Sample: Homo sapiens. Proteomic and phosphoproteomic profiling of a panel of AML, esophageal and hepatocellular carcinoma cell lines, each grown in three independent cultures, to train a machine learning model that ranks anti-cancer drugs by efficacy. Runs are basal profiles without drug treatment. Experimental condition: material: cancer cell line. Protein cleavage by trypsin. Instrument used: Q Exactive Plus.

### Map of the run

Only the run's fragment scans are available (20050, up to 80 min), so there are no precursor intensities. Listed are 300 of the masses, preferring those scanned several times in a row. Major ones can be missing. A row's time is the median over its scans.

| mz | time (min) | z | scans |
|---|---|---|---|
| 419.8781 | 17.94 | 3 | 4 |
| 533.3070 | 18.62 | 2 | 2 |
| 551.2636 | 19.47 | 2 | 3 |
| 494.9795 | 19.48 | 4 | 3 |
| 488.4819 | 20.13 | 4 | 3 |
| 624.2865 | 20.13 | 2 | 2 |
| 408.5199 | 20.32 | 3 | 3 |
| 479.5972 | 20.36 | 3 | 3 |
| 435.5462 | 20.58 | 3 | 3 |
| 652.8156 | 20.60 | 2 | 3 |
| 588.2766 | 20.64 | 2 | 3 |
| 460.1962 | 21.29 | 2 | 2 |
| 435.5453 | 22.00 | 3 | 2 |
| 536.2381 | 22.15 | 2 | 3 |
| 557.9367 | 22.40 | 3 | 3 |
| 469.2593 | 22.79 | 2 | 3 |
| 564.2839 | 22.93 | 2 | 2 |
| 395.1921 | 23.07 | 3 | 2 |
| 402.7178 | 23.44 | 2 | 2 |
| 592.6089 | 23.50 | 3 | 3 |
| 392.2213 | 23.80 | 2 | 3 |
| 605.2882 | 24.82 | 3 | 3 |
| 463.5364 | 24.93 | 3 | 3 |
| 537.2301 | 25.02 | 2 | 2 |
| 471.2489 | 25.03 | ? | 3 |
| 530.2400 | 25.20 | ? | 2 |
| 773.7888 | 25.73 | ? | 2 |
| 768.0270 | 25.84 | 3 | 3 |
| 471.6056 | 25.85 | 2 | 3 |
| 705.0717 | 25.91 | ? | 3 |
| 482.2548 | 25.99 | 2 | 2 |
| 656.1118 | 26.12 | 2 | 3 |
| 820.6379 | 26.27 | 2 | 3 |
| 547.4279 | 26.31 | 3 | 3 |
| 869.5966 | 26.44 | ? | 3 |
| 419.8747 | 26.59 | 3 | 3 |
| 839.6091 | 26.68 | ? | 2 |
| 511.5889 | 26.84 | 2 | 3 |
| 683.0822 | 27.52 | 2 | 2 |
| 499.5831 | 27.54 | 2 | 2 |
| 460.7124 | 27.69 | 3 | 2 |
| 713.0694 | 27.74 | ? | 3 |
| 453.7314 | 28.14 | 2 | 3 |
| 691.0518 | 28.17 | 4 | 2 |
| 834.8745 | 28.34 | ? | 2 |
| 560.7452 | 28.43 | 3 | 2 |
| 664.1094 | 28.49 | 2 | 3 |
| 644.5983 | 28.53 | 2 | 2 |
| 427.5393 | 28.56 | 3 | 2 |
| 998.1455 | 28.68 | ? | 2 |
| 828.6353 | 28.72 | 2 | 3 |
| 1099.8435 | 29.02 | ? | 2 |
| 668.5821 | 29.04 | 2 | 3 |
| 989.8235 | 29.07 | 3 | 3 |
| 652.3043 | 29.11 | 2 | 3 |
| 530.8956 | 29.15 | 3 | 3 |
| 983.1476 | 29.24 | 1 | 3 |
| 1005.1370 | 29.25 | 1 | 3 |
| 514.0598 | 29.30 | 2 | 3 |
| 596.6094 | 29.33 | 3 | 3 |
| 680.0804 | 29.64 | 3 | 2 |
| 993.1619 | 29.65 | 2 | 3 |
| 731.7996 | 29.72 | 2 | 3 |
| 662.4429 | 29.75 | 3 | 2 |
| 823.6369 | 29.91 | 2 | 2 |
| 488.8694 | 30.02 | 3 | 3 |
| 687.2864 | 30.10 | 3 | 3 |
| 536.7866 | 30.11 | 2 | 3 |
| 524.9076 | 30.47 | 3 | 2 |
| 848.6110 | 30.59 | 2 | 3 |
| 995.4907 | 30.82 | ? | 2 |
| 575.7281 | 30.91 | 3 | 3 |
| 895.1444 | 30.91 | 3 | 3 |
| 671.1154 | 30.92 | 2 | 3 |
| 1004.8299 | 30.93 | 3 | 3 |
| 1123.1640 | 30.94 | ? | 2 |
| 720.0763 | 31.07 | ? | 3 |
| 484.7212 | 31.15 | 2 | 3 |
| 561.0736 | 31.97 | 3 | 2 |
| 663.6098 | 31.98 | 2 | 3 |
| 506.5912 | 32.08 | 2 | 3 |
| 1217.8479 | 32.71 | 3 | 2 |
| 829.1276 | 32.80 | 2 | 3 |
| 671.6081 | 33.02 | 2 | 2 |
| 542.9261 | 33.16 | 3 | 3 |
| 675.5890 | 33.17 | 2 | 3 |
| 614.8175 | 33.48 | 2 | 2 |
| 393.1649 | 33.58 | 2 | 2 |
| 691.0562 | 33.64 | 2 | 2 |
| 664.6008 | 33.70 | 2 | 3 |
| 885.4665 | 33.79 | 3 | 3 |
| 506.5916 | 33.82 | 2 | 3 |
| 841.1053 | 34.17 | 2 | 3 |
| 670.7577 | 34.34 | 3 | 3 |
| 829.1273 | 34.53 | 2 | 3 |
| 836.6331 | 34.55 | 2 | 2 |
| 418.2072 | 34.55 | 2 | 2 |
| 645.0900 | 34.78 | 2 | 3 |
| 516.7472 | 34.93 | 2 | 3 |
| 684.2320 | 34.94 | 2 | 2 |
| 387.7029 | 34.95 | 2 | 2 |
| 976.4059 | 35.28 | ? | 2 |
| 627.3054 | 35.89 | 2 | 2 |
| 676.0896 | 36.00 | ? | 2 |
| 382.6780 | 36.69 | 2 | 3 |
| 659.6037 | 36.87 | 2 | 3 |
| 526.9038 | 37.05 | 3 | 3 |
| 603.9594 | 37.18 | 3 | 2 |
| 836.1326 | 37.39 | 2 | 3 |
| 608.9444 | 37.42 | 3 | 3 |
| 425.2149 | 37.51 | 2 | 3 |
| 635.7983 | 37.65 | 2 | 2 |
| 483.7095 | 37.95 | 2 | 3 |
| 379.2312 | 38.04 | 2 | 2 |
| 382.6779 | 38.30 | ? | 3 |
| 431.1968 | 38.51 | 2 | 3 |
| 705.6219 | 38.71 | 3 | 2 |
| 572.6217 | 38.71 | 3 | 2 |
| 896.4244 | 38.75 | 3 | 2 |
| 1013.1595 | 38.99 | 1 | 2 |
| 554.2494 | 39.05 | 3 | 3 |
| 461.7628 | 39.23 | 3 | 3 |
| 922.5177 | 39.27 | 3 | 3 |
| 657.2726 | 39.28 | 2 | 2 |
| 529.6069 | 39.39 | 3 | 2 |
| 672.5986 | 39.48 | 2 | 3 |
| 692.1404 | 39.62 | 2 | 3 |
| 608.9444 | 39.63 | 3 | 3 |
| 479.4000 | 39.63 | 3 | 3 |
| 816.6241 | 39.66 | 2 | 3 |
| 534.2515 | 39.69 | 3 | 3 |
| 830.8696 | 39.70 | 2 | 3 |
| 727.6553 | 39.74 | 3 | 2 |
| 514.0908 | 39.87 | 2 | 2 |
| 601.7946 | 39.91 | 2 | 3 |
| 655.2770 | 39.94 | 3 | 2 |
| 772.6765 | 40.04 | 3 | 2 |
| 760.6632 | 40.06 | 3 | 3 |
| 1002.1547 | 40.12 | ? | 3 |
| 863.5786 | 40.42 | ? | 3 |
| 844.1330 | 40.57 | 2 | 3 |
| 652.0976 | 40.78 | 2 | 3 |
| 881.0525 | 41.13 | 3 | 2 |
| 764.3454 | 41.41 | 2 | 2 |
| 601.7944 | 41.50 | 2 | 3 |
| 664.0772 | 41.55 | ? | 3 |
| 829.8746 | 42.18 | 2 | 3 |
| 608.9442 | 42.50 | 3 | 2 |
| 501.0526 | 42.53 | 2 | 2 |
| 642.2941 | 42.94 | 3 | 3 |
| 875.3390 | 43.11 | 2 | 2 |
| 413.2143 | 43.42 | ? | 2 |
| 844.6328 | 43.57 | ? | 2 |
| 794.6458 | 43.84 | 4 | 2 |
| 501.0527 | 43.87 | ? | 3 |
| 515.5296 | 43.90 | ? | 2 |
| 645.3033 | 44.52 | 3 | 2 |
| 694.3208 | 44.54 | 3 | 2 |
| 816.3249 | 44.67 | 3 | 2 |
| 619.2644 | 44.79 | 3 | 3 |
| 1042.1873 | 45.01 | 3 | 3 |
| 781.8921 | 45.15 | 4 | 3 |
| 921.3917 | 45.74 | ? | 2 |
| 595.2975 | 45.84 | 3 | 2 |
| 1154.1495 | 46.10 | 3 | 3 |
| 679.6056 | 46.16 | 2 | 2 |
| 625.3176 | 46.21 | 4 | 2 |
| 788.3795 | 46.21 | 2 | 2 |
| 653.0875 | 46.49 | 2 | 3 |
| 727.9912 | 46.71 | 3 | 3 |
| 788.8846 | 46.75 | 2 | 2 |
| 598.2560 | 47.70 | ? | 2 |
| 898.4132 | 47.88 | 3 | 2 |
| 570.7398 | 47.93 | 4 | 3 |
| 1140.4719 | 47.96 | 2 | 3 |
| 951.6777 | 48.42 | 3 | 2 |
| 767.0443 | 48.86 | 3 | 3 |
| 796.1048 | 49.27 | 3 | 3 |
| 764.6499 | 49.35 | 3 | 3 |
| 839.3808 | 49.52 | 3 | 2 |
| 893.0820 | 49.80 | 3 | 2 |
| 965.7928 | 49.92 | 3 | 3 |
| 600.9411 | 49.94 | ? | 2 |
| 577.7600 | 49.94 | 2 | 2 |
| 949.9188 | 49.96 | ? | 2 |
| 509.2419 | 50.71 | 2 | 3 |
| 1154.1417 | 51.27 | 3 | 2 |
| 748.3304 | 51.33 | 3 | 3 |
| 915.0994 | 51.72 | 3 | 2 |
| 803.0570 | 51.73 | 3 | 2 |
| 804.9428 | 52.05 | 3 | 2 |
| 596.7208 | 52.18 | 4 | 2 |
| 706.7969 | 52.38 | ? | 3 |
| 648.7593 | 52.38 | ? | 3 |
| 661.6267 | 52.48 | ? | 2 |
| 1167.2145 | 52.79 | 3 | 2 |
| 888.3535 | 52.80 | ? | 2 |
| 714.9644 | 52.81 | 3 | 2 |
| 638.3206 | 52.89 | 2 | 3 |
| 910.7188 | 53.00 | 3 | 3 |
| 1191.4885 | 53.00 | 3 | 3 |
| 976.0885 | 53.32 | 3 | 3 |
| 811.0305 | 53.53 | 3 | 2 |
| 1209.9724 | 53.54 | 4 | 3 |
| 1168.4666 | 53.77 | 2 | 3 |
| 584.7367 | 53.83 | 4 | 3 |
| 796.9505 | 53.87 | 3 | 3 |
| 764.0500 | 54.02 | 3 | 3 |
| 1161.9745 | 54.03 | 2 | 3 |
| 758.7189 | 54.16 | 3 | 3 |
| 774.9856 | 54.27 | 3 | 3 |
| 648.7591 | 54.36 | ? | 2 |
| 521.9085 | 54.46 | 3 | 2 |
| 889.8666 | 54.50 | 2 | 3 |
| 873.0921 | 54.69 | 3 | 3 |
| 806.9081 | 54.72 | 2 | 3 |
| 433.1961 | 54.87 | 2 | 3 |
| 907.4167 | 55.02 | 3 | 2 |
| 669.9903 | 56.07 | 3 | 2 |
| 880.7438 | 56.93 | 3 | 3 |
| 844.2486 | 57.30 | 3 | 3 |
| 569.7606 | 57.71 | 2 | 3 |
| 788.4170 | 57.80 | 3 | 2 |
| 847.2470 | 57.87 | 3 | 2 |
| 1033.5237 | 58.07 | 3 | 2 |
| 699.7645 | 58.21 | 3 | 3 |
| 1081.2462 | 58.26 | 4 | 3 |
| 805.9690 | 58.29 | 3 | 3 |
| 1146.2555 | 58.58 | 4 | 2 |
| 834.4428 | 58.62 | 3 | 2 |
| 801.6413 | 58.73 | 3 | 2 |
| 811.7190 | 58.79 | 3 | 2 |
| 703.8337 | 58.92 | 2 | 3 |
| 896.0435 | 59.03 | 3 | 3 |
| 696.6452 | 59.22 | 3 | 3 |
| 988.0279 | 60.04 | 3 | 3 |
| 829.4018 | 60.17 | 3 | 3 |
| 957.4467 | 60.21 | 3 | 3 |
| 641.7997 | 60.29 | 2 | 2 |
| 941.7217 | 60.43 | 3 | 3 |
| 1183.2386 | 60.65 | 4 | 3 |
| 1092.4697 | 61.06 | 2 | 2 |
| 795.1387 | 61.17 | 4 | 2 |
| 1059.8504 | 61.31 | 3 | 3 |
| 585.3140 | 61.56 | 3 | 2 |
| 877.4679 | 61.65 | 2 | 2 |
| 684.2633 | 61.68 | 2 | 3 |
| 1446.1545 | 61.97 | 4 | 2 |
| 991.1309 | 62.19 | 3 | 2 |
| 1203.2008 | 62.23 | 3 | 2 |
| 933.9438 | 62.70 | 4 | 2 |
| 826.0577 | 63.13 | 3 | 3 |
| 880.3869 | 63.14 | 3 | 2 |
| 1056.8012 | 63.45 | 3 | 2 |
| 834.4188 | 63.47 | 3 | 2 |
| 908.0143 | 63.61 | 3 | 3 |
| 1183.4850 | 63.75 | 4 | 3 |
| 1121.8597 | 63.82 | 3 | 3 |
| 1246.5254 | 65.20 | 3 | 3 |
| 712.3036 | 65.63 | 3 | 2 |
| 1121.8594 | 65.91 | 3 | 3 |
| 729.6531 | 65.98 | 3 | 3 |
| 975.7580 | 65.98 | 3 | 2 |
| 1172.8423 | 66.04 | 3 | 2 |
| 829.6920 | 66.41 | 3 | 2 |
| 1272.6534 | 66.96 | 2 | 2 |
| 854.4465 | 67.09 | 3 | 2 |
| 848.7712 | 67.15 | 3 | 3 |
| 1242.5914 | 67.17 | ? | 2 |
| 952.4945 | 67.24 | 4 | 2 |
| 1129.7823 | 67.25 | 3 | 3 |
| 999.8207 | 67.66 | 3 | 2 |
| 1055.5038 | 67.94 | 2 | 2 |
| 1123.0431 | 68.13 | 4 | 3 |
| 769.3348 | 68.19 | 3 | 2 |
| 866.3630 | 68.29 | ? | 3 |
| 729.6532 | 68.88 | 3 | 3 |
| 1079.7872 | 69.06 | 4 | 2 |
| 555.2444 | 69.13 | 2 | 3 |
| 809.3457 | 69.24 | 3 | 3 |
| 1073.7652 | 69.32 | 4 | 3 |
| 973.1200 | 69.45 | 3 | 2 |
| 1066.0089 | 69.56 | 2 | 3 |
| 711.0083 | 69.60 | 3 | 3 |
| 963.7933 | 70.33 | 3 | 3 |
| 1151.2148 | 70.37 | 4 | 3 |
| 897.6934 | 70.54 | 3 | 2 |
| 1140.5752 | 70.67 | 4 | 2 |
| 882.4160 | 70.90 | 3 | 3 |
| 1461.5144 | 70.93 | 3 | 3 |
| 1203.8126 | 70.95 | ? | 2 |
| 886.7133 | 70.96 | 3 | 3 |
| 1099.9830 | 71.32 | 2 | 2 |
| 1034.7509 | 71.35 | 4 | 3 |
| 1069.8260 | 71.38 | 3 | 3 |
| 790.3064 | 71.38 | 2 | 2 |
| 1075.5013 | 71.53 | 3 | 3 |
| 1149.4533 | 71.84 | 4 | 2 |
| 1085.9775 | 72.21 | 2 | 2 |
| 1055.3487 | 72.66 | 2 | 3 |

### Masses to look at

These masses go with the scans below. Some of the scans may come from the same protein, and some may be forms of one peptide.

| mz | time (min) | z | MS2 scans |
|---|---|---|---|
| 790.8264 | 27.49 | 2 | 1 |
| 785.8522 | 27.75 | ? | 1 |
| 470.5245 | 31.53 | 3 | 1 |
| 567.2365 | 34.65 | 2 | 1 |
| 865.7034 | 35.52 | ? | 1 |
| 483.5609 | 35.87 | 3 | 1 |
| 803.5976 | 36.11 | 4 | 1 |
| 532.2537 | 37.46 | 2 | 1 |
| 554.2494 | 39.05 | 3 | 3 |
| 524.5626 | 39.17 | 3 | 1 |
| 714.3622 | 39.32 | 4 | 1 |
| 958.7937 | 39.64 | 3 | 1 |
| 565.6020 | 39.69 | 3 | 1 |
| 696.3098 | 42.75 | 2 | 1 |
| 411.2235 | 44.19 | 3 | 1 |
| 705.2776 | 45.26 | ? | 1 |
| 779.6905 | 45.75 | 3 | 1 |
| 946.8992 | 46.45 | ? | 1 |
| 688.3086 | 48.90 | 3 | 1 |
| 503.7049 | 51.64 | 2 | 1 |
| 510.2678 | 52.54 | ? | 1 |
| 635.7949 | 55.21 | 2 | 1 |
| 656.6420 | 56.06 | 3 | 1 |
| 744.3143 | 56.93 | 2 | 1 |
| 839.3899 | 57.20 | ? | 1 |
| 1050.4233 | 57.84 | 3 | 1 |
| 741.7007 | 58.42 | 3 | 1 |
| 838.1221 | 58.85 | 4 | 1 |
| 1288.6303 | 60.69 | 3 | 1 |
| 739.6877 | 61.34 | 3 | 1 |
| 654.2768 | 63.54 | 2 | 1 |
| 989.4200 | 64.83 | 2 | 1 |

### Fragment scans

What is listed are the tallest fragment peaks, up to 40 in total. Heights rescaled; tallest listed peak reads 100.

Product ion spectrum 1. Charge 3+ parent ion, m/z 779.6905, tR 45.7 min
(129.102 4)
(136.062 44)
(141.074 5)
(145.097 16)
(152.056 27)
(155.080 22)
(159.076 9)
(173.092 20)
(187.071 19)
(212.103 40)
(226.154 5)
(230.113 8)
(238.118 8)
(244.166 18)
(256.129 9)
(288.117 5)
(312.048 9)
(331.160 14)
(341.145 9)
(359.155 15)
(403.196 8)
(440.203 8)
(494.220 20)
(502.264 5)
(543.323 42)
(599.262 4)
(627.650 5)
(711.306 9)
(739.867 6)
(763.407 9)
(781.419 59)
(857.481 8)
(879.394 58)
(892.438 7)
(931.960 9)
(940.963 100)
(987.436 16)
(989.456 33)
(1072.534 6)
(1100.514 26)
Ranked matches:
1) ATGEPGTFVC[Carbamidomethyl]TSHLPAAASAS[Phospho]PK, probability 0.60
2) ATGEPGTFVC[Carbamidomethyl]TSHLPAAAS[Phospho]ASPK, probability 0.30
Ions assigned (best match):
244.166  y_2
711.306  y_7
879.394  y_9
440.203  y_9++
173.092  b_2
230.113  b_3
359.155  b_4
129.102  y_1-H2O
226.154  y_2-H2O
781.419  y_9-H3PO4
739.867  y_15-H3PO4++
892.438  y_18-H3PO4++
940.963  y_19-H3PO4++
155.080  b_2-H2O
212.103  b_3-H2O
341.145  b_4-H2O
145.097  a_2
331.160  a_4
159.076  int(TG)
187.071  int(GE)
238.118  int(PGT-H2O)
256.129  int(PGT)
288.117  int(TGE)
403.196  int(PGTF)
502.264  int(PGTFV)

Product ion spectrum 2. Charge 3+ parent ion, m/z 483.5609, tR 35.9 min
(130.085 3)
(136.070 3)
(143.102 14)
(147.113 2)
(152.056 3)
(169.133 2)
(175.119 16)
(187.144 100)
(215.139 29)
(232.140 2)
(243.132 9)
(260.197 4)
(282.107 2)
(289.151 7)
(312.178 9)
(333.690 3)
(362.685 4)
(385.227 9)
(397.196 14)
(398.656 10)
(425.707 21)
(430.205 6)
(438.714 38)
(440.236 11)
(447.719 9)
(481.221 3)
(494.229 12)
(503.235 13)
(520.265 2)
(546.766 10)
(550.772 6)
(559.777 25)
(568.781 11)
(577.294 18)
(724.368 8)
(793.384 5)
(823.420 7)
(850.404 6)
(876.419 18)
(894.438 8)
Ranked matches:
1) TILETS[Phospho]FHQHR, probability 0.98
Ions assigned:
175.119  y_1
312.178  y_2
440.236  y_3
577.294  y_4
289.151  y_4++
724.368  y_5
362.685  y_5++
215.139  b_2
793.384  y_6-H3PO4
397.196  y_6-H3PO4++
894.438  y_7-H3PO4
447.719  y_7-H3PO4++
568.781  y_9-H3PO4++
520.265  b_9-H3PO4++
187.144  a_2
243.132  int(LE)

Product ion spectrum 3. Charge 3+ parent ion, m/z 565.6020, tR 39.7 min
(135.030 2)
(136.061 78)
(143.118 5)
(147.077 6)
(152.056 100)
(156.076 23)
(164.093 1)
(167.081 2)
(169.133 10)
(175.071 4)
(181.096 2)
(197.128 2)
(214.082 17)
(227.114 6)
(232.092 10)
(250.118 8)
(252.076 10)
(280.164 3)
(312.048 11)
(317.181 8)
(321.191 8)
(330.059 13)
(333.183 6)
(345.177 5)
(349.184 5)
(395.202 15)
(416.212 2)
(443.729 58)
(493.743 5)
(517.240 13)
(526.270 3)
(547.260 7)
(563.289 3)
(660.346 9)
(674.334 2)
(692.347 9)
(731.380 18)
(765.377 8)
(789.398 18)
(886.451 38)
Ranked matches:
1) SSGLST[Phospho]PVPPSAGHLAH, probability 0.70
2) SSGLS[Phospho]TPVPPSAGHLAH, probability 0.25
Ions assigned (best match):
156.076  y_1
227.114  y_2
692.347  y_7
789.398  y_8
395.202  y_8++
886.451  y_9
443.729  y_9++
175.071  b_2
232.092  b_3
345.177  b_4
674.334  y_7-H2O
214.082  b_3-H2O
147.077  a_2
317.181  a_4
547.260  int(PPSAGH)
563.289  int(PSAGHL)

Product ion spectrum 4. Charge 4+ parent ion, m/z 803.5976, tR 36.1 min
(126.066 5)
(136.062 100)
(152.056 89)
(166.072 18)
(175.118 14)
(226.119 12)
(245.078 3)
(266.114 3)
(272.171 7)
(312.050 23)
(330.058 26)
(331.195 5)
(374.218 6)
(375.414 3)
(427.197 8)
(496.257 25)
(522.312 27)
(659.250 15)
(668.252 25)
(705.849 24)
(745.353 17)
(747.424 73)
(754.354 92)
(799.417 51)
Ranked matches:
1) EDSSGMHHENQTYPPYS[Phospho]PQAQPQPIHR, probability 0.50
Ions assigned:
175.118  y_1
522.312  y_4
747.424  y_6
374.218  y_6++
245.078  b_2
799.417  y_14-H3PO4++
668.252  b_12-H2O++

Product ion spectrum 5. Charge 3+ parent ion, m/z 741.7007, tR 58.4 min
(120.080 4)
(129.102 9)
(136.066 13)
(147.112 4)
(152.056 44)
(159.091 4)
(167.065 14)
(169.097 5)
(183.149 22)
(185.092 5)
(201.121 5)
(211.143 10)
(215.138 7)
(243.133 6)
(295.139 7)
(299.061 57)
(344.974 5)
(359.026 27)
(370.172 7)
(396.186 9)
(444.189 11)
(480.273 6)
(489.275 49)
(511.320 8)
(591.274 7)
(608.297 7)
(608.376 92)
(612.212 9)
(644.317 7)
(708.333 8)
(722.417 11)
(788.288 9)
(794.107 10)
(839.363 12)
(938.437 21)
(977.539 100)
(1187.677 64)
Ranked matches:
1) SPQT[Phospho]PSQMVPLPSANPPGPLK, probability 0.45
2) S[Phospho]PQTPSQMVPLPSANPPGPLK, probability 0.40
3) SPQTPS[Phospho]QMVPLPSANPPGPLK, probability 0.15
Ions assigned (best match):
147.112  y_1
511.320  y_5
608.376  y_6
722.417  y_7
977.539  y_10
489.275  y_10++
1187.677  y_12
185.092  b_2
129.102  y_1-H2O
480.273  y_10-H2O++
295.139  b_3-H2O
396.186  b_4-H3PO4
708.333  b_7-H3PO4
788.288  b_7-H2O
839.363  b_8-H3PO4
938.437  b_9-H3PO4
183.149  int(PL-CO)
211.143  int(PL)
370.172  int(PSAN)
444.189  int(PSQM)

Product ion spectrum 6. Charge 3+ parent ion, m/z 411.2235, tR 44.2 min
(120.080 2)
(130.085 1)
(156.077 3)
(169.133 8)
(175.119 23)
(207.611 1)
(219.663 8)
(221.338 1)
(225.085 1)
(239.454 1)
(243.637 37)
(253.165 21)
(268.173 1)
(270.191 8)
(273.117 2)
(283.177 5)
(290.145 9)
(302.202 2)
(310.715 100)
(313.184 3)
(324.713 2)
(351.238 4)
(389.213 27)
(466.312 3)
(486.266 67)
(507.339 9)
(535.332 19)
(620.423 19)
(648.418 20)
Ranked matches:
1) IRPVS[Phospho]LPVDR, probability 0.99
Ions assigned:
175.119  y_1
290.145  y_2
389.213  y_3
486.266  y_4
243.637  y_4++
270.191  b_2
466.312  b_4
273.117  y_2-NH3
253.165  b_2-NH3
535.332  b_5-H3PO4
268.173  b_5-H3PO4++
648.418  b_6-H3PO4
324.713  b_6-H3PO4++

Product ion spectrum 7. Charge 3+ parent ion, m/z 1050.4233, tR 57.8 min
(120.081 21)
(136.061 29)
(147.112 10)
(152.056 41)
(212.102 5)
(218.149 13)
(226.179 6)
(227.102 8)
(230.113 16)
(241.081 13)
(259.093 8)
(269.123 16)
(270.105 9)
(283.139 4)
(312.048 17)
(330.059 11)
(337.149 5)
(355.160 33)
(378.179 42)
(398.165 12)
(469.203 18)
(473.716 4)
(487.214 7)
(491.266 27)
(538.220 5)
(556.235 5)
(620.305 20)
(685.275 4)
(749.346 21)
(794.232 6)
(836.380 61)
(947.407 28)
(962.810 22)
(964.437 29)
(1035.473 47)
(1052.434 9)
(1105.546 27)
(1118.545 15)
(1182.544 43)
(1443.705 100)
Ranked matches:
1) EGTQASEGYFSQS[Phospho]QEEEFAQSEELC[Carbamidomethyl]AK, probability 0.45
2) EGTQASEGYFS[Phospho]QSQEEEFAQSEELC[Carbamidomethyl]AK, probability 0.30
3) EGTQAS[Phospho]EGYFSQSQEEEFAQSEELC[Carbamidomethyl]AK, probability 0.10
Ions assigned (best match):
147.112  y_1
218.149  y_2
378.179  y_3
491.266  y_4
620.305  y_5
749.346  y_6
836.380  y_7
964.437  y_8
1035.473  y_9
1182.544  y_10
487.214  b_5
947.407  y_8-NH3
473.716  y_8-H2O++
270.105  b_3-H2O
398.165  b_4-H2O
469.203  b_5-H2O
556.235  b_6-H2O
685.275  b_7-H2O
1052.434  b_10-H2O
212.102  int(TQ-H2O)
230.113  int(TQ)
241.081  int(EE-H2O)
259.093  int(EE)
120.081  Imm-F

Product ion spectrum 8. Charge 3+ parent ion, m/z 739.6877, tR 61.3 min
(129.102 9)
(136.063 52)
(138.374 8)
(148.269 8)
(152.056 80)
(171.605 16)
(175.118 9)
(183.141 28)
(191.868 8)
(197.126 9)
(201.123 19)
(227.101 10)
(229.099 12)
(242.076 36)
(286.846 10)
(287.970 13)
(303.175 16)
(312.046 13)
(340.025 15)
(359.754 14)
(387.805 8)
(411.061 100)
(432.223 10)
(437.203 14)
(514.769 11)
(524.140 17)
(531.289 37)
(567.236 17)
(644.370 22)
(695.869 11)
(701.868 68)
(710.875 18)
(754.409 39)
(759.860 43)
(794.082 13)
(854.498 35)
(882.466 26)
Ranked matches:
1) EVEPMLPPS[Phospho]SSEPILVEQR, probability 0.30
2) EVEPMLPPSSS[Phospho]EPILVEQR, probability 0.30
3) EVEPMLPPSS[Phospho]SEPILVEQR, probability 0.30
Ions assigned (best match):
175.118  y_1
303.175  y_2
432.223  y_3
531.289  y_4
644.370  y_5
854.498  y_7
759.860  y_13++
710.875  y_13-H3PO4++
437.203  b_4-H2O
201.123  a_2

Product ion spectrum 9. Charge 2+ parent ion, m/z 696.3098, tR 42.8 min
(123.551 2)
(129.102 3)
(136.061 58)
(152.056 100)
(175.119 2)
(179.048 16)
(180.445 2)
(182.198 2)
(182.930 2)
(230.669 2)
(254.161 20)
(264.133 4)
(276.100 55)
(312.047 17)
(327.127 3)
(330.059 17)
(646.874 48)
Ranked matches: not identified

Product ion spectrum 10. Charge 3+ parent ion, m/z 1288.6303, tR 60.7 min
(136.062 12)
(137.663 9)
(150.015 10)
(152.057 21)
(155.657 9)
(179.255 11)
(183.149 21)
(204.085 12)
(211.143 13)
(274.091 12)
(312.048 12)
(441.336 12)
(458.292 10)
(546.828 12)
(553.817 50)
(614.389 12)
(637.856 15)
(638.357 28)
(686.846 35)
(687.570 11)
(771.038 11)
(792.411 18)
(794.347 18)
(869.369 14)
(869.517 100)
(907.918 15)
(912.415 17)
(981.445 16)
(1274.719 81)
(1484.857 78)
Ranked matches:
1) GSNPLDGRDS[Phospho]PSAGGPVGQLEPIPIPAPAS[Phospho]PGTRPTLK, probability 0.45
2) GSNPLDGRDSPS[Phospho]AGGPVGQLEPIPIPAPAS[Phospho]PGTRPTLK, probability 0.10
3) GS[Phospho]NPLDGRDSPSAGGPVGQLEPIPIPAPAS[Phospho]PGTRPTLK, probability 0.05
Ions assigned (best match):
458.292  y_4
614.389  y_5
869.517  y_8
686.846  y_13++
912.415  b_9
553.817  y_11-H3PO4++
1274.719  y_13-H3PO4
637.856  y_13-H3PO4++
1484.857  y_15-H3PO4
981.445  b_10-H3PO4
183.149  int(PL-CO)
211.143  int(PL)

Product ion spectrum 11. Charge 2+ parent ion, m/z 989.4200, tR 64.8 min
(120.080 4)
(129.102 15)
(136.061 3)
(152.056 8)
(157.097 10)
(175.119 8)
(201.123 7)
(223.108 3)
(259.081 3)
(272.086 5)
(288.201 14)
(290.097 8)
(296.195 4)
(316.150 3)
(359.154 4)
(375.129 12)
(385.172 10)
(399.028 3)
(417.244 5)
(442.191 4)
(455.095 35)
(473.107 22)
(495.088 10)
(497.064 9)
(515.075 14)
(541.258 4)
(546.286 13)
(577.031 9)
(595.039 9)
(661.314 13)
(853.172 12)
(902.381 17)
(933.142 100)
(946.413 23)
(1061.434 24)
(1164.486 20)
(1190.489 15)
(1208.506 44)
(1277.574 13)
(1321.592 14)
Ranked matches:
1) GVSDSLLFDTS[Phospho]DDEELR, probability 0.55
2) GVSDSLLFDT[Phospho]SDDEELR, probability 0.45
Ions assigned (best match):
175.119  y_1
288.201  y_2
417.244  y_3
546.286  y_4
661.314  y_5
157.097  b_2
359.154  b_4
946.413  y_8-H3PO4
1061.434  y_9-H3PO4
1208.506  y_10-H3PO4
1321.592  y_11-H3PO4
541.258  b_6-H2O
129.102  a_2
272.086  int(SDS-H2O)
290.097  int(SDS)
316.150  int(DSL)
120.080  Imm-F

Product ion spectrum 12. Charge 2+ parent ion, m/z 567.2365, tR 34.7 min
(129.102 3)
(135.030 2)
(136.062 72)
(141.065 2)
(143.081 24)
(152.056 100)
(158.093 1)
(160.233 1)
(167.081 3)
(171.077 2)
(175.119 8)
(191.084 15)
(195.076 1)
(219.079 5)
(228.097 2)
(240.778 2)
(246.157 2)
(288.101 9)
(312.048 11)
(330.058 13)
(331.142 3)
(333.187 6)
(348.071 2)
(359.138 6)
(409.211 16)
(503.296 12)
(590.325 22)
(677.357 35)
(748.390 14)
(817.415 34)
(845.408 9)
Ranked matches:
1) SMS[Phospho]ASSGLSAR, probability 0.99
Ions assigned:
175.119  y_1
246.157  y_2
333.187  y_3
503.296  y_5
590.325  y_6
677.357  y_7
748.390  y_8
219.079  b_2
158.093  y_1-NH3
817.415  y_9-H3PO4
409.211  y_9-H3PO4++
288.101  b_3-H3PO4
359.138  b_4-H3PO4
191.084  a_2

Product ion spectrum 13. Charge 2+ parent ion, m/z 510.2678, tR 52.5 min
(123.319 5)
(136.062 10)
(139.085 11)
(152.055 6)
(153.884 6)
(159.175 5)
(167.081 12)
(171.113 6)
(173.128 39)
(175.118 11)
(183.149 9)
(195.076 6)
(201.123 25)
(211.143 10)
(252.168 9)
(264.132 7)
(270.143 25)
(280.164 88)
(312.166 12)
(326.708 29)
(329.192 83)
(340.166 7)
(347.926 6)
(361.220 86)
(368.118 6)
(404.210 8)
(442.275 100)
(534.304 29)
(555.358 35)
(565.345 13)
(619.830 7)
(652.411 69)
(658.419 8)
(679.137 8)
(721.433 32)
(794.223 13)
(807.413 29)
Ranked matches:
1) SLS[Phospho]PILPGR, probability 0.99
Ions assigned:
175.118  y_1
329.192  y_3
442.275  y_4
555.358  y_5
652.411  y_6
326.708  y_6++
201.123  b_2
368.118  b_3
312.166  y_3-NH3
721.433  y_7-H3PO4
361.220  y_7-H3PO4++
270.143  b_3-H3PO4
173.128  a_2
183.149  int(PI-CO)
211.143  int(PI)

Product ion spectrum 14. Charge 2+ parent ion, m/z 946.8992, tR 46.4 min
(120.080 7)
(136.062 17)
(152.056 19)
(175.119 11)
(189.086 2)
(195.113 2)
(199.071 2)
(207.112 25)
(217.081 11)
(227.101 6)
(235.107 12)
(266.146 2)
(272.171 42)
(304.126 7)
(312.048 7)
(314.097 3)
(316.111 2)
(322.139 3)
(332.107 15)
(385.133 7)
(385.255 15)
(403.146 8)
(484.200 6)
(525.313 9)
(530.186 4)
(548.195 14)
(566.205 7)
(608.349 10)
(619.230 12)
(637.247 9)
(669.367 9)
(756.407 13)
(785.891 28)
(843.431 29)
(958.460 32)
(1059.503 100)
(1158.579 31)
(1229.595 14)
Ranked matches:
1) SFSEDAVTDSSGSGT[Phospho]LPR, probability 0.55
2) SFSEDAVTDSSGS[Phospho]GTLPR, probability 0.35
Ions assigned (best match):
175.119  y_1
272.171  y_2
385.255  y_3
235.107  b_2
322.139  b_3
566.205  b_5
637.247  b_6
525.313  y_5-H3PO4
669.367  y_7-H3PO4
843.431  y_9-H3PO4
958.460  y_10-H3PO4
1059.503  y_11-H3PO4
1158.579  y_12-H3PO4
304.126  b_3-H2O
548.195  b_5-H2O
619.230  b_6-H2O
207.112  a_2
189.086  int(SE-CO)
199.071  int(SE-H2O)
217.081  int(SE)
314.097  int(SED-H2O)
316.111  int(EDA)
332.107  int(SED)
403.146  int(SEDA)
120.080  Imm-F

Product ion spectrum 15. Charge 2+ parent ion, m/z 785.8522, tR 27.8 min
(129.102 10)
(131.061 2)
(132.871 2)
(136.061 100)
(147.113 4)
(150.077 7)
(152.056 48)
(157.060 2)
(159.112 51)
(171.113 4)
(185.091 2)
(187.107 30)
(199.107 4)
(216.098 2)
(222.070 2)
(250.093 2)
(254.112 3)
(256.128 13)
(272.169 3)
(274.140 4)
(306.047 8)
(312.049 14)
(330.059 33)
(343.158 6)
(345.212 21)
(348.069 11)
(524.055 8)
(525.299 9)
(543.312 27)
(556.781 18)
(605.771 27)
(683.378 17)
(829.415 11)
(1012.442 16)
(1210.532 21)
Ranked matches:
1) SVSSPTSSNT[Phospho]PTPTK, probability 0.55
2) SVSSPTSS[Phospho]NTPTPTK, probability 0.20
3) SVSSPTS[Phospho]SNTPTPTK, probability 0.15
Ions assigned (best match):
147.113  y_1
345.212  y_3
543.312  y_5
1012.442  y_9
1210.532  y_11
605.771  y_11++
187.107  b_2
274.140  b_3
129.102  y_1-H2O
525.299  y_5-H2O
556.781  y_11-H3PO4++
256.128  b_3-H2O
343.158  b_4-H2O
159.112  a_2
171.113  int(PT-CO)
185.091  int(SP)
199.107  int(PT)

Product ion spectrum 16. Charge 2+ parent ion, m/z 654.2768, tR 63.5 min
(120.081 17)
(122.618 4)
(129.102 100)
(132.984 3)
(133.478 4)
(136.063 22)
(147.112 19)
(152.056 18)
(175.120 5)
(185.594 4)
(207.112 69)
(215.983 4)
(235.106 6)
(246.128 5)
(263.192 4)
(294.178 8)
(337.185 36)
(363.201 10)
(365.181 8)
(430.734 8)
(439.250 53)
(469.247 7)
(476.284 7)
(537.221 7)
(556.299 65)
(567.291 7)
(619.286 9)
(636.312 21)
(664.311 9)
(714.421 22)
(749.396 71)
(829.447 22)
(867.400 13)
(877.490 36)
Ranked matches:
1) SFKLS[Phospho]GFS[Phospho]FK, probability 0.99
Ions assigned:
147.112  y_1
294.178  y_2
537.221  y_8++
235.106  b_2
363.201  b_3
476.284  b_4
129.102  y_1-H2O
567.291  y_5-H3PO4
749.396  b_7-H3PO4
207.112  a_2
120.081  Imm-F

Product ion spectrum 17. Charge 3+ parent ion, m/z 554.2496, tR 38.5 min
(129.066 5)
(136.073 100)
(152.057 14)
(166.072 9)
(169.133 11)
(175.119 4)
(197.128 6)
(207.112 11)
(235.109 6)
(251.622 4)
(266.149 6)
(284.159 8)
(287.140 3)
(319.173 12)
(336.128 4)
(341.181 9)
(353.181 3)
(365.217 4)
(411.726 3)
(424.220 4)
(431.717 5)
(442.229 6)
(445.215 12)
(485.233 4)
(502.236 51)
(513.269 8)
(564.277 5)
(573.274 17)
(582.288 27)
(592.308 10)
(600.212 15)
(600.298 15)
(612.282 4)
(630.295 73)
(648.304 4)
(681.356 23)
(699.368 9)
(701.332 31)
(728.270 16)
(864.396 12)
Ranked matches:
1) PVSSAASVYAGAGGS[Phospho]GSR, probability 0.90
2) PVSSAASVYAGAGGSGS[Phospho]R, probability 0.10
Ions assigned (best match):
175.119  y_1
319.173  y_3
600.212  y_6
336.128  y_7++
728.270  y_8
197.128  b_2
284.159  b_3
442.229  b_5
513.269  b_6
600.298  b_7
699.368  b_8
445.215  y_5-H3PO4
502.236  y_6-H3PO4
251.622  y_6-H3PO4++
573.274  y_7-H3PO4
287.140  y_7-H3PO4++
630.295  y_8-H3PO4
701.332  y_9-H3PO4
864.396  y_10-H3PO4
266.149  b_3-H2O
353.181  b_4-H2O
424.220  b_5-H2O
582.288  b_7-H2O
681.356  b_8-H2O
169.133  a_2
129.066  int(AG)
207.112  int(YA-CO)
235.109  int(YA)
136.073  Imm-Y

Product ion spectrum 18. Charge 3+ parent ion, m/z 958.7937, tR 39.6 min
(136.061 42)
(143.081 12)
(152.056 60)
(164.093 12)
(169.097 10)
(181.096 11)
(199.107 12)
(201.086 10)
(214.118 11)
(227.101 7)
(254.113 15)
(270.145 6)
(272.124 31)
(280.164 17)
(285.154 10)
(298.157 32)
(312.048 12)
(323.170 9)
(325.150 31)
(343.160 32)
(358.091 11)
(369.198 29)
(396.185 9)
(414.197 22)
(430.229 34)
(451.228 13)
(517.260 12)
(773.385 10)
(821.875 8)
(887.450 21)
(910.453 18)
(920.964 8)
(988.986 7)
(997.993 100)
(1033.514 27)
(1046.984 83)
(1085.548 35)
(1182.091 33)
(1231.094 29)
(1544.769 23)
Ranked matches:
1) EAAAAPTVAPGPAQPGHVS[Phospho]PTPATTSPGEK, probability 0.90
Ions assigned:
430.229  y_4
517.260  y_5
887.450  y_9
1085.548  y_11
821.875  y_16++
1046.984  y_21++
1231.094  y_25++
201.086  b_2
272.124  b_3
343.160  b_4
414.197  b_5
1544.769  y_16-H3PO4
920.964  y_19-H3PO4++
997.993  y_21-H3PO4++
1182.091  y_25-H3PO4++
254.113  b_3-H2O
325.150  b_4-H2O
396.185  b_5-H2O
143.081  int(AA)
169.097  int(AP)
181.096  int(PT-H2O)
199.107  int(PT)
214.118  int(AAA)
270.145  int(APT)
285.154  int(AAAA)
323.170  int(APGP)
451.228  int(PGPAQ)

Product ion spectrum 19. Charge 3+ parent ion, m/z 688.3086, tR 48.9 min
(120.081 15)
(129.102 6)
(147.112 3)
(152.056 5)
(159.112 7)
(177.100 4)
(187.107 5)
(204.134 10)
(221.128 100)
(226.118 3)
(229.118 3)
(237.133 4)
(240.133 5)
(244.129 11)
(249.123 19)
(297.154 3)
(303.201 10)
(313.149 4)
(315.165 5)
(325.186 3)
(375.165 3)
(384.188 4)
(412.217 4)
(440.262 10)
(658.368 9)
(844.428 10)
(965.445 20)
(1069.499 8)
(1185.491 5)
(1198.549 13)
Ranked matches:
1) TFSGVASVESSS[Phospho]GEAFHVGK, probability 0.25
2) TFSGVASVESS[Phospho]SGEAFHVGK, probability 0.25
3) TFSGVASVES[Phospho]SSGEAFHVGK, probability 0.25
Ions assigned (best match):
147.112  y_1
204.134  y_2
303.201  y_3
440.262  y_4
658.368  y_6
844.428  y_8
1185.491  y_11
249.123  b_2
129.102  y_1-H2O
187.107  y_2-NH3
375.165  b_4-H2O
221.128  a_2
226.118  int(SGV-H2O)
229.118  int(VE)
237.133  int(HV)
244.129  int(SGV)
315.165  int(SGVA)
120.081  Imm-F

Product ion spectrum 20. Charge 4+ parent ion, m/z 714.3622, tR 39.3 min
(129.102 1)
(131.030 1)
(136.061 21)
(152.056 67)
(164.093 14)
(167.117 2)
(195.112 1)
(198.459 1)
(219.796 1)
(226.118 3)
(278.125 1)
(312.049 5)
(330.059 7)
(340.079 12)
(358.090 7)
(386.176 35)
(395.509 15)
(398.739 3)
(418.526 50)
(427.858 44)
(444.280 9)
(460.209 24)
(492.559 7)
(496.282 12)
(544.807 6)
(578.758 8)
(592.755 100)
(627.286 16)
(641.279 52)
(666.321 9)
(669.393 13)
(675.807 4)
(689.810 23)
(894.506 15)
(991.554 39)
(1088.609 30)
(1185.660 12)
Ranked matches:
1) VISHDRDS[Phospho]PPPPPPPPPPPQPQPSLK, probability 0.75
2) VIS[Phospho]HDRDSPPPPPPPPPPPQPQPSLK, probability 0.15
Ions assigned (best match):
444.280  y_4
669.393  y_6
894.506  y_8
991.554  y_9
496.282  y_9++
1088.609  y_10
544.807  y_10++
1185.660  y_11
592.755  b_10++
395.509  b_10+++
641.279  b_11++
427.858  b_11+++
689.810  b_12++
460.209  b_12+++
492.559  b_13+++
129.102  y_1-H2O
167.117  int(PP-CO)
195.112  int(PP)
226.118  int(PQ)

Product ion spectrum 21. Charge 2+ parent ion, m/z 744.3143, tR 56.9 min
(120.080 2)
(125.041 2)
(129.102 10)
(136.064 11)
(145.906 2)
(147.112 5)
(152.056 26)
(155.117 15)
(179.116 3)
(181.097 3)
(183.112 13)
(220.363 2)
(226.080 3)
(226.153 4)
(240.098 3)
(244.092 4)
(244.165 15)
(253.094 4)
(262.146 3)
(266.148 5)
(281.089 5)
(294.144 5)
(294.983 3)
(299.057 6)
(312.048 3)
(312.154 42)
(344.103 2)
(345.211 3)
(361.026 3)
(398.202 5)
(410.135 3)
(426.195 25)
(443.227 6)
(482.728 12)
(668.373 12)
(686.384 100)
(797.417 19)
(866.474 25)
Ranked matches:
1) S[Phospho]LENPT[Phospho]PPFTPK, probability 0.98
Ions assigned:
147.112  y_1
244.165  y_2
345.211  y_3
686.384  y_6
482.728  y_8++
281.089  b_2
410.135  b_3
129.102  y_1-H2O
226.153  y_2-H2O
668.373  y_6-H2O
866.474  y_8-H3PO4
183.112  b_2-H3PO4
312.154  b_3-H3PO4
426.195  b_4-H3PO4
253.094  a_2
226.080  int(EN-H2O)
244.092  int(EN)
443.227  int(PPFT)
120.080  Imm-F

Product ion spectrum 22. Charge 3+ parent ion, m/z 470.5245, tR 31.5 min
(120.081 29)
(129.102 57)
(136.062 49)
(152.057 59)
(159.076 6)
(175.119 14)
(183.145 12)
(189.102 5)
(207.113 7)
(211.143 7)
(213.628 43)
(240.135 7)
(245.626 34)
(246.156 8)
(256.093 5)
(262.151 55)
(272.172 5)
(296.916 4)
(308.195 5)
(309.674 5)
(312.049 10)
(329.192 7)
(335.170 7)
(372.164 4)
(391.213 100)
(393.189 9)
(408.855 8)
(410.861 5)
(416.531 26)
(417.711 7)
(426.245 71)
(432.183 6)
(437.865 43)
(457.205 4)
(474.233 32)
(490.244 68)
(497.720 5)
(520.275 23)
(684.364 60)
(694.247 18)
Ranked matches:
1) S[Phospho]FTC[Carbamidomethyl]SEKPM[Oxidation]AR, probability 0.80
2) SFT[Phospho]C[Carbamidomethyl]SEKPM[Oxidation]AR, probability 0.15
Ions assigned (best match):
175.119  y_1
246.156  y_2
393.189  y_3
490.244  y_4
245.626  y_4++
309.674  y_5++
417.711  y_7++
497.720  y_8++
329.192  y_3-CH4SO
426.245  y_4-CH4SO
213.628  y_4-CH4SO++
694.247  b_6-H3PO4
437.865  p-H3PO4+++
120.081  Imm-F

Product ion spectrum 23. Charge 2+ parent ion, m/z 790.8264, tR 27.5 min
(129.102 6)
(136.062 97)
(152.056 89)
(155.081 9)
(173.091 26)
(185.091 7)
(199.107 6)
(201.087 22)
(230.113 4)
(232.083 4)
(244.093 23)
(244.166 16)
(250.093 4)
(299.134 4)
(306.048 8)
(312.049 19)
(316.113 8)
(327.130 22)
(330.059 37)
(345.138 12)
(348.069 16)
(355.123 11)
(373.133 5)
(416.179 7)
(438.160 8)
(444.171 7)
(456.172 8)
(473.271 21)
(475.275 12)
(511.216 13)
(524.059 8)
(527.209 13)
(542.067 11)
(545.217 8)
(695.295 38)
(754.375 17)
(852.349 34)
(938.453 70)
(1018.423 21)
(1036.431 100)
Ranked matches:
1) AEDGATPSPSNET[Phospho]PK, probability 0.90
2) AEDGATPSPS[Phospho]NETPK, probability 0.10
Ions assigned (best match):
244.166  y_2
852.349  y_7
1036.431  y_9
201.087  b_2
316.113  b_3
373.133  b_4
444.171  b_5
545.217  b_6
129.102  y_1-H2O
754.375  y_7-H3PO4
938.453  y_9-H3PO4
1018.423  y_9-H2O
355.123  b_4-H2O
527.209  b_6-H2O
173.091  a_2
345.138  a_4
416.179  a_5
185.091  int(PS)
199.107  int(TP)
230.113  int(GAT)
244.093  int(NE)
299.134  int(PSN)

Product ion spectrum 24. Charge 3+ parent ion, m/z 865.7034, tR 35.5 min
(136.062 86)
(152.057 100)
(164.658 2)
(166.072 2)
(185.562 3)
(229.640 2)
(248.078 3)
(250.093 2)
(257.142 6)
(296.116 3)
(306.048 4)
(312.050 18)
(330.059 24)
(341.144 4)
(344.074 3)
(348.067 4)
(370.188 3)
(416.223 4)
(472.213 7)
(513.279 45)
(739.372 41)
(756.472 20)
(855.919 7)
Ranked matches:
1) REEGPPPPS[Phospho]PDGASSDAEPEPPSGR, probability 0.40
2) REEGPPPPSPDGASS[Phospho]DAEPEPPSGR, probability 0.10
3) REEGPPPPSPDGAS[Phospho]SDAEPEPPSGR, probability 0.10
Ions assigned (best match):
416.223  y_4
513.279  y_5
257.142  y_5++
739.372  y_7
370.188  y_7++
472.213  b_4
341.144  int(PDGA)

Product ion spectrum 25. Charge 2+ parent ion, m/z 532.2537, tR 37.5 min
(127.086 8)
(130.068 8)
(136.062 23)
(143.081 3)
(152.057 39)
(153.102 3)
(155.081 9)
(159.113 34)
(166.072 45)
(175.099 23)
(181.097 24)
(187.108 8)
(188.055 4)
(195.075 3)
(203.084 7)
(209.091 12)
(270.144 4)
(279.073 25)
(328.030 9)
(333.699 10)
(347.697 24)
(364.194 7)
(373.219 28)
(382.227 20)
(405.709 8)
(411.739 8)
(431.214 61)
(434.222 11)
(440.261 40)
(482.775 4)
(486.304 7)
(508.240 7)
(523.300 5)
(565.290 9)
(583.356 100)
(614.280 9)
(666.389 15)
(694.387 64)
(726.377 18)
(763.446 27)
Ranked matches:
1) MAPT[Phospho]PIPTR, probability 0.99
Ions assigned:
373.219  y_3
486.304  y_4
583.356  y_5
431.214  y_7++
203.084  b_2
666.389  y_6-H3PO4
333.699  y_6-H3PO4++
763.446  y_7-H3PO4
382.227  y_7-H3PO4++

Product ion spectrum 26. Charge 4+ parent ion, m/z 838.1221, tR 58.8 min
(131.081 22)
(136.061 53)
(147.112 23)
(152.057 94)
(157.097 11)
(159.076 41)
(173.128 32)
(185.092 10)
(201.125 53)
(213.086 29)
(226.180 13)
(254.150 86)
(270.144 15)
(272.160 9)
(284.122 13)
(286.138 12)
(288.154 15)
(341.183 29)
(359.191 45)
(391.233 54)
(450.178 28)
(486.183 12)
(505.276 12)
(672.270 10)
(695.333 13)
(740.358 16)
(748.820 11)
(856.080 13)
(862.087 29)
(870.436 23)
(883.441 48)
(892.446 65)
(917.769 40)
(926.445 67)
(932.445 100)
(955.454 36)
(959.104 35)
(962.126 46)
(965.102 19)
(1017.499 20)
Ranked matches:
1) ASLSPDASDFEHITAETPSRPLS[Phospho]STS[Phospho]NPFK, probability 0.15
2) ASLSPDASDFEHITAETPSRPLS[Phospho]S[Phospho]TSNPFK, probability 0.10
3) ASLSPDASDFEHITAETPSRPLSS[Phospho]TS[Phospho]NPFK, probability 0.10
4) ASLSPDASDFEHITAETPS[Phospho]RPLSS[Phospho]TSNPFK, probability 0.05
Ions assigned (best match):
147.112  y_1
391.233  y_3
505.276  y_4
672.270  y_5
159.076  b_2
272.160  b_3
359.191  b_4
740.358  y_13-H3PO4++
254.150  b_3-H2O
341.183  b_4-H2O
131.081  a_2
270.144  int(SLS-H2O)
284.122  int(PDA)
286.138  int(TPS)
288.154  int(SLS)
486.183  int(PDASD)

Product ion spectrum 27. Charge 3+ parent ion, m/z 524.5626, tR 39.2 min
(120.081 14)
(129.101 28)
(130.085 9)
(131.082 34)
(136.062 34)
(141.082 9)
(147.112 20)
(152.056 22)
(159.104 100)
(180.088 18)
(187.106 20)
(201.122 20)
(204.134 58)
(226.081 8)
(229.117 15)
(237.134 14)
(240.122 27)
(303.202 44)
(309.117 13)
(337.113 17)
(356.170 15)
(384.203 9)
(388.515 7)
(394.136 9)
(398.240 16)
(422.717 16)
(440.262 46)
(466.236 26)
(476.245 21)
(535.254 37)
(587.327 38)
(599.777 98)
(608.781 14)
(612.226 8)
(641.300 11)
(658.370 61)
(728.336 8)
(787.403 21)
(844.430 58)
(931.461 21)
Ranked matches:
1) ASVES[Phospho]SSGEAFHVGK, probability 0.75
2) AS[Phospho]VESSSGEAFHVGK, probability 0.15
3) ASVESS[Phospho]SGEAFHVGK, probability 0.10
Ions assigned (best match):
147.112  y_1
204.134  y_2
303.202  y_3
440.262  y_4
587.327  y_5
658.370  y_6
787.403  y_7
844.430  y_8
422.717  y_8++
931.461  y_9
466.236  y_9++
129.101  y_1-H2O
130.085  y_1-NH3
187.106  y_2-NH3
608.781  y_12-H3PO4++
131.082  a_2
201.122  int(VE-CO)
229.117  int(VE)
237.134  int(HV)
356.170  int(AFH)
384.203  int(FHV)
120.081  Imm-F

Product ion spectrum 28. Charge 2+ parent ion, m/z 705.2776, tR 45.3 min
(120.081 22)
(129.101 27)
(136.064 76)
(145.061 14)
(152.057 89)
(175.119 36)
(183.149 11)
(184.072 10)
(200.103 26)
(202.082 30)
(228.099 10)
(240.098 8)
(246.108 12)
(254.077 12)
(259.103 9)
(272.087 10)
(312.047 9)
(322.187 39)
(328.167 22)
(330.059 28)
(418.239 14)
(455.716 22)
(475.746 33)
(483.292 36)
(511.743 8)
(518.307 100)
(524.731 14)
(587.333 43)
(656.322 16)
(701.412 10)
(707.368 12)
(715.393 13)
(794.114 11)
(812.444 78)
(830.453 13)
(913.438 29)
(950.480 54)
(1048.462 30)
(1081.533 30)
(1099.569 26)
Ranked matches:
1) SGTSS[Phospho]PQS[Phospho]PVFR, probability 0.70
2) SGTS[Phospho]SPQS[Phospho]PVFR, probability 0.30
Ions assigned (best match):
175.119  y_1
322.187  y_2
518.307  y_4
455.716  y_7++
145.061  b_2
246.108  b_3
587.333  y_5-H3PO4
715.393  y_6-H3PO4
812.444  y_7-H3PO4
228.099  b_3-H2O
120.081  Imm-F

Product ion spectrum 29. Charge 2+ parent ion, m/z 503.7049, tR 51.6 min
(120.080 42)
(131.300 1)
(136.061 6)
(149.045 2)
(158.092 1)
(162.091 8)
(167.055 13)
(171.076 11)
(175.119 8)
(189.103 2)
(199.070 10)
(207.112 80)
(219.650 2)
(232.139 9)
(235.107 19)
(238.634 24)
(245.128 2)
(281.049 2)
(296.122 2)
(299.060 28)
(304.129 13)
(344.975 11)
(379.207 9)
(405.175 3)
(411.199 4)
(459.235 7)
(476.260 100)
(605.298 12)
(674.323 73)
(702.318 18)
Ranked matches:
1) SFS[Phospho]EPFGR, probability 0.99
Ions assigned:
175.119  y_1
232.139  y_2
379.207  y_3
476.260  y_4
238.634  y_4++
605.298  y_5
235.107  b_2
158.092  y_1-NH3
459.235  y_4-NH3
674.323  y_6-H3PO4
411.199  y_7-H3PO4++
304.129  b_3-H3PO4
207.112  a_2
245.128  int(PF)
120.080  Imm-F

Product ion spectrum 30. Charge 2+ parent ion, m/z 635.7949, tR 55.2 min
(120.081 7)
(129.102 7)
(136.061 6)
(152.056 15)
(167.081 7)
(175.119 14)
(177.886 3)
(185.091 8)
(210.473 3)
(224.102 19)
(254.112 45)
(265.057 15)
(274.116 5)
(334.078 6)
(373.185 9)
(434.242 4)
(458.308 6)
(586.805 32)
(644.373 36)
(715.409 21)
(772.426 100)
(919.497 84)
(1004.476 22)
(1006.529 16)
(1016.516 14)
Ranked matches:
1) S[Phospho]PSFGAGEGLLR, probability 0.99
Ions assigned:
175.119  y_1
458.308  y_4
644.373  y_6
715.409  y_7
772.426  y_8
919.497  y_9
1006.529  y_10
265.057  b_2
167.081  b_2-H3PO4
254.112  b_3-H3PO4
334.078  b_3-H2O
586.805  p-H3PO4++
185.091  int(PS)
120.081  Imm-F

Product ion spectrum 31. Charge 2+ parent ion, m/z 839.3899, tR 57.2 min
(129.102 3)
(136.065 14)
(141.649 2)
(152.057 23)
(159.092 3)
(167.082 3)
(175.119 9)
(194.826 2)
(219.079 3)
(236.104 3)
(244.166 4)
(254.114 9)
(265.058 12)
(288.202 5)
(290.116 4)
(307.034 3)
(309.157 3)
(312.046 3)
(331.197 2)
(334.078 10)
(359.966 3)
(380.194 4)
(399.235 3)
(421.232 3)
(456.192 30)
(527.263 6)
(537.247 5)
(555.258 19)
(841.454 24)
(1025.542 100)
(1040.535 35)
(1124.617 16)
Ranked matches:
1) S[Phospho]PSMAVPSPGWVASPK, probability 0.90
Ions assigned:
244.166  y_2
331.197  y_3
841.454  y_8
421.232  y_8++
1025.542  y_10
1124.617  y_11
265.058  b_2
129.102  y_1-H2O
167.082  b_2-H3PO4
254.114  b_3-H3PO4
334.078  b_3-H2O
456.192  b_5-H3PO4
555.258  b_6-H3PO4
219.079  int(SM)
290.116  int(SMA)
159.092  Imm-W

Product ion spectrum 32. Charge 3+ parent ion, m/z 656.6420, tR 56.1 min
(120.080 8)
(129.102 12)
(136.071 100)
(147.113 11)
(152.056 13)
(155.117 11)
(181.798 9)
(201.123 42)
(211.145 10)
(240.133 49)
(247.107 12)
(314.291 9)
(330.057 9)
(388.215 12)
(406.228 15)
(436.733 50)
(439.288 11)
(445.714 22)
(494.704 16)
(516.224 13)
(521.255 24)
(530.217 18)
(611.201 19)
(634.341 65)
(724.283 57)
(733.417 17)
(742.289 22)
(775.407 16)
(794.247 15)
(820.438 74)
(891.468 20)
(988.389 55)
Ranked matches:
1) RSS[Phospho]MSLYTAASVIDTASK, probability 0.45
2) RS[Phospho]SMSLYTAASVIDTASK, probability 0.40
Ions assigned (best match):
147.113  y_1
406.228  y_4
521.255  y_5
634.341  y_6
733.417  y_7
820.438  y_8
891.468  y_9
742.289  b_6
129.102  y_1-H2O
388.215  y_4-H2O
611.201  b_5-H2O
724.283  b_6-H2O
988.389  b_8-H2O
494.704  b_8-H2O++
530.217  b_9-H2O++
201.123  int(SL)

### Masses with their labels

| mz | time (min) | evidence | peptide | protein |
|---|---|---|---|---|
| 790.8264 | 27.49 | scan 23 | AEDGATPSPSNET[Phospho]PK (site uncertain) | MARCKS |
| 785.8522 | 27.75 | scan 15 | SVSSPTSSNT[Phospho]PTPTK (site uncertain) | SPECC1 |
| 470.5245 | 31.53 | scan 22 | S[Phospho]FTC[Carbamidomethyl]SEKPM[Oxidation]AR (site uncertain) | ARHGEF17 |
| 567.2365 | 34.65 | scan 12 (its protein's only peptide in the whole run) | SMS[Phospho]ASSGLSAR | CDC42BPA (rests on one peptide) |
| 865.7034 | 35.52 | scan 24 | REEGPPPPS[Phospho]PDGASSDAEPEPPSGR (only a guess) | SMC4, if the peptide is right |
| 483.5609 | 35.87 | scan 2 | TILETS[Phospho]FHQHR | SPECC1 |
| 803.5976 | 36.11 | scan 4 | EDSSGMHHENQTYPPYS[Phospho]PQAQPQPIHR (only a guess) | TJP1, if the peptide is right |
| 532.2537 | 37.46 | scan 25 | MAPT[Phospho]PIPTR | DBN1 |
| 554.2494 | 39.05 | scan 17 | PVSSAASVYAGAGGS[Phospho]GSR (site uncertain) | KRT18 (or a close relative) |
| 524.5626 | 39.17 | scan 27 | ASVES[Phospho]SSGEAFHVGK (site uncertain) | AHSG of Bos taurus, a contaminant |
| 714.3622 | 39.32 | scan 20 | VISHDRDS[Phospho]PPPPPPPPPPPQPQPSLK (site uncertain) | VIRMA |
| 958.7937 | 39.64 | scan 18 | EAAAAPTVAPGPAQPGHVS[Phospho]PTPATTSPGEK | NUMBL |
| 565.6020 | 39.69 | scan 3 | SSGLST[Phospho]PVPPSAGHLAH (site uncertain) | KANK2 |
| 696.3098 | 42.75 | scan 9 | unlabelled | - |
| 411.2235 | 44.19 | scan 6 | IRPVS[Phospho]LPVDR | ARHGAP29 |
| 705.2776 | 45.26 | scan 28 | SGTSS[Phospho]PQS[Phospho]PVFR (site uncertain) | AFAP1 |
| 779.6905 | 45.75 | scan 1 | ATGEPGTFVC[Carbamidomethyl]TSHLPAAASAS[Phospho]PK (site uncertain) | MICALL2 |
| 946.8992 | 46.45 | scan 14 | SFSEDAVTDSSGSGT[Phospho]LPR (site uncertain) | INF2 |
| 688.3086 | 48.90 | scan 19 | TFSGVASVESSS[Phospho]GEAFHVGK (only a guess) | AHSG of Bos taurus, a contaminant, if the peptide is right |
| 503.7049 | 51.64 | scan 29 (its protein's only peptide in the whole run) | SFS[Phospho]EPFGR | MLF1 (or a close relative) (rests on one peptide) |
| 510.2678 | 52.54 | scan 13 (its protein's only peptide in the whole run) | SLS[Phospho]PILPGR | ARHGEF18 (rests on one peptide) |
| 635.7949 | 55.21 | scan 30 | S[Phospho]PSFGAGEGLLR | ARHGEF17 |
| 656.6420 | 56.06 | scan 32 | RSS[Phospho]MSLYTAASVIDTASK (site uncertain) | ARHGEF17 |
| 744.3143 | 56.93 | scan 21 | S[Phospho]LENPT[Phospho]PPFTPK | ARHGEF11 |
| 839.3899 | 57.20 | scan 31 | S[Phospho]PSMAVPSPGWVASPK | BCL9L |
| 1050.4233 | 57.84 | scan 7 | EGTQASEGYFSQS[Phospho]QEEEFAQSEELC[Carbamidomethyl]AK (site uncertain) | DBN1 |
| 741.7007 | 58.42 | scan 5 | SPQT[Phospho]PSQMVPLPSANPPGPLK (site uncertain) | BCL9L |
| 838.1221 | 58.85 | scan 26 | ASLSPDASDFEHITAETPSRPLS[Phospho]STS[Phospho]NPFK (only a guess) | SPECC1, if the peptide is right |
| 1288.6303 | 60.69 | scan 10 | GSNPLDGRDS[Phospho]PSAGGPVGQLEPIPIPAPAS[Phospho]PGTRPTLK (only a guess) | ARHGEF17, if the peptide is right |
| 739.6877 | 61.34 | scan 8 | EVEPMLPPS[Phospho]SSEPILVEQR (site uncertain) | ARHGEF17 |
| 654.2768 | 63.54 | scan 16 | SFKLS[Phospho]GFS[Phospho]FK | MARCKS |
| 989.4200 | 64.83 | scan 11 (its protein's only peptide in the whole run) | GVSDSLLFDTS[Phospho]DDEELR (site uncertain) | FEZ2 (rests on one peptide) |

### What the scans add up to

- Scans 2 and 15: 2 peptides of Cytospin-B (SPECC1, Q5M775). These scans cover residues 131-145 and 420-430 of its 1068 residues. Scan 26 may belong here too.
- Scans 5 and 31: 2 peptides of B-cell CLL/lymphoma 9-like protein (BCL9L, Q86UU0). These scans cover residues 954-974 and 997-1012 of its 1499 residues.
- Scans 7 and 25: 2 peptides of Drebrin (DBN1, Q16643). These scans cover residues 328-336 and 589-615 of its 649 residues.
- Scans 8, 22, 30 and 32: 4 peptides of Rho guanine nucleotide exchange factor 17 (ARHGEF17, Q96PE2). These scans cover residues 418-429, 546-556, 852-870 and 1329-1346 of its 2063 residues. Scan 10 may belong here too.
- Scans 16 and 23: 2 peptides of Myristoylated alanine-rich C-kinase substrate (MARCKS, P29966). These scans cover residues 138-152 and 163-172 of its 332 residues.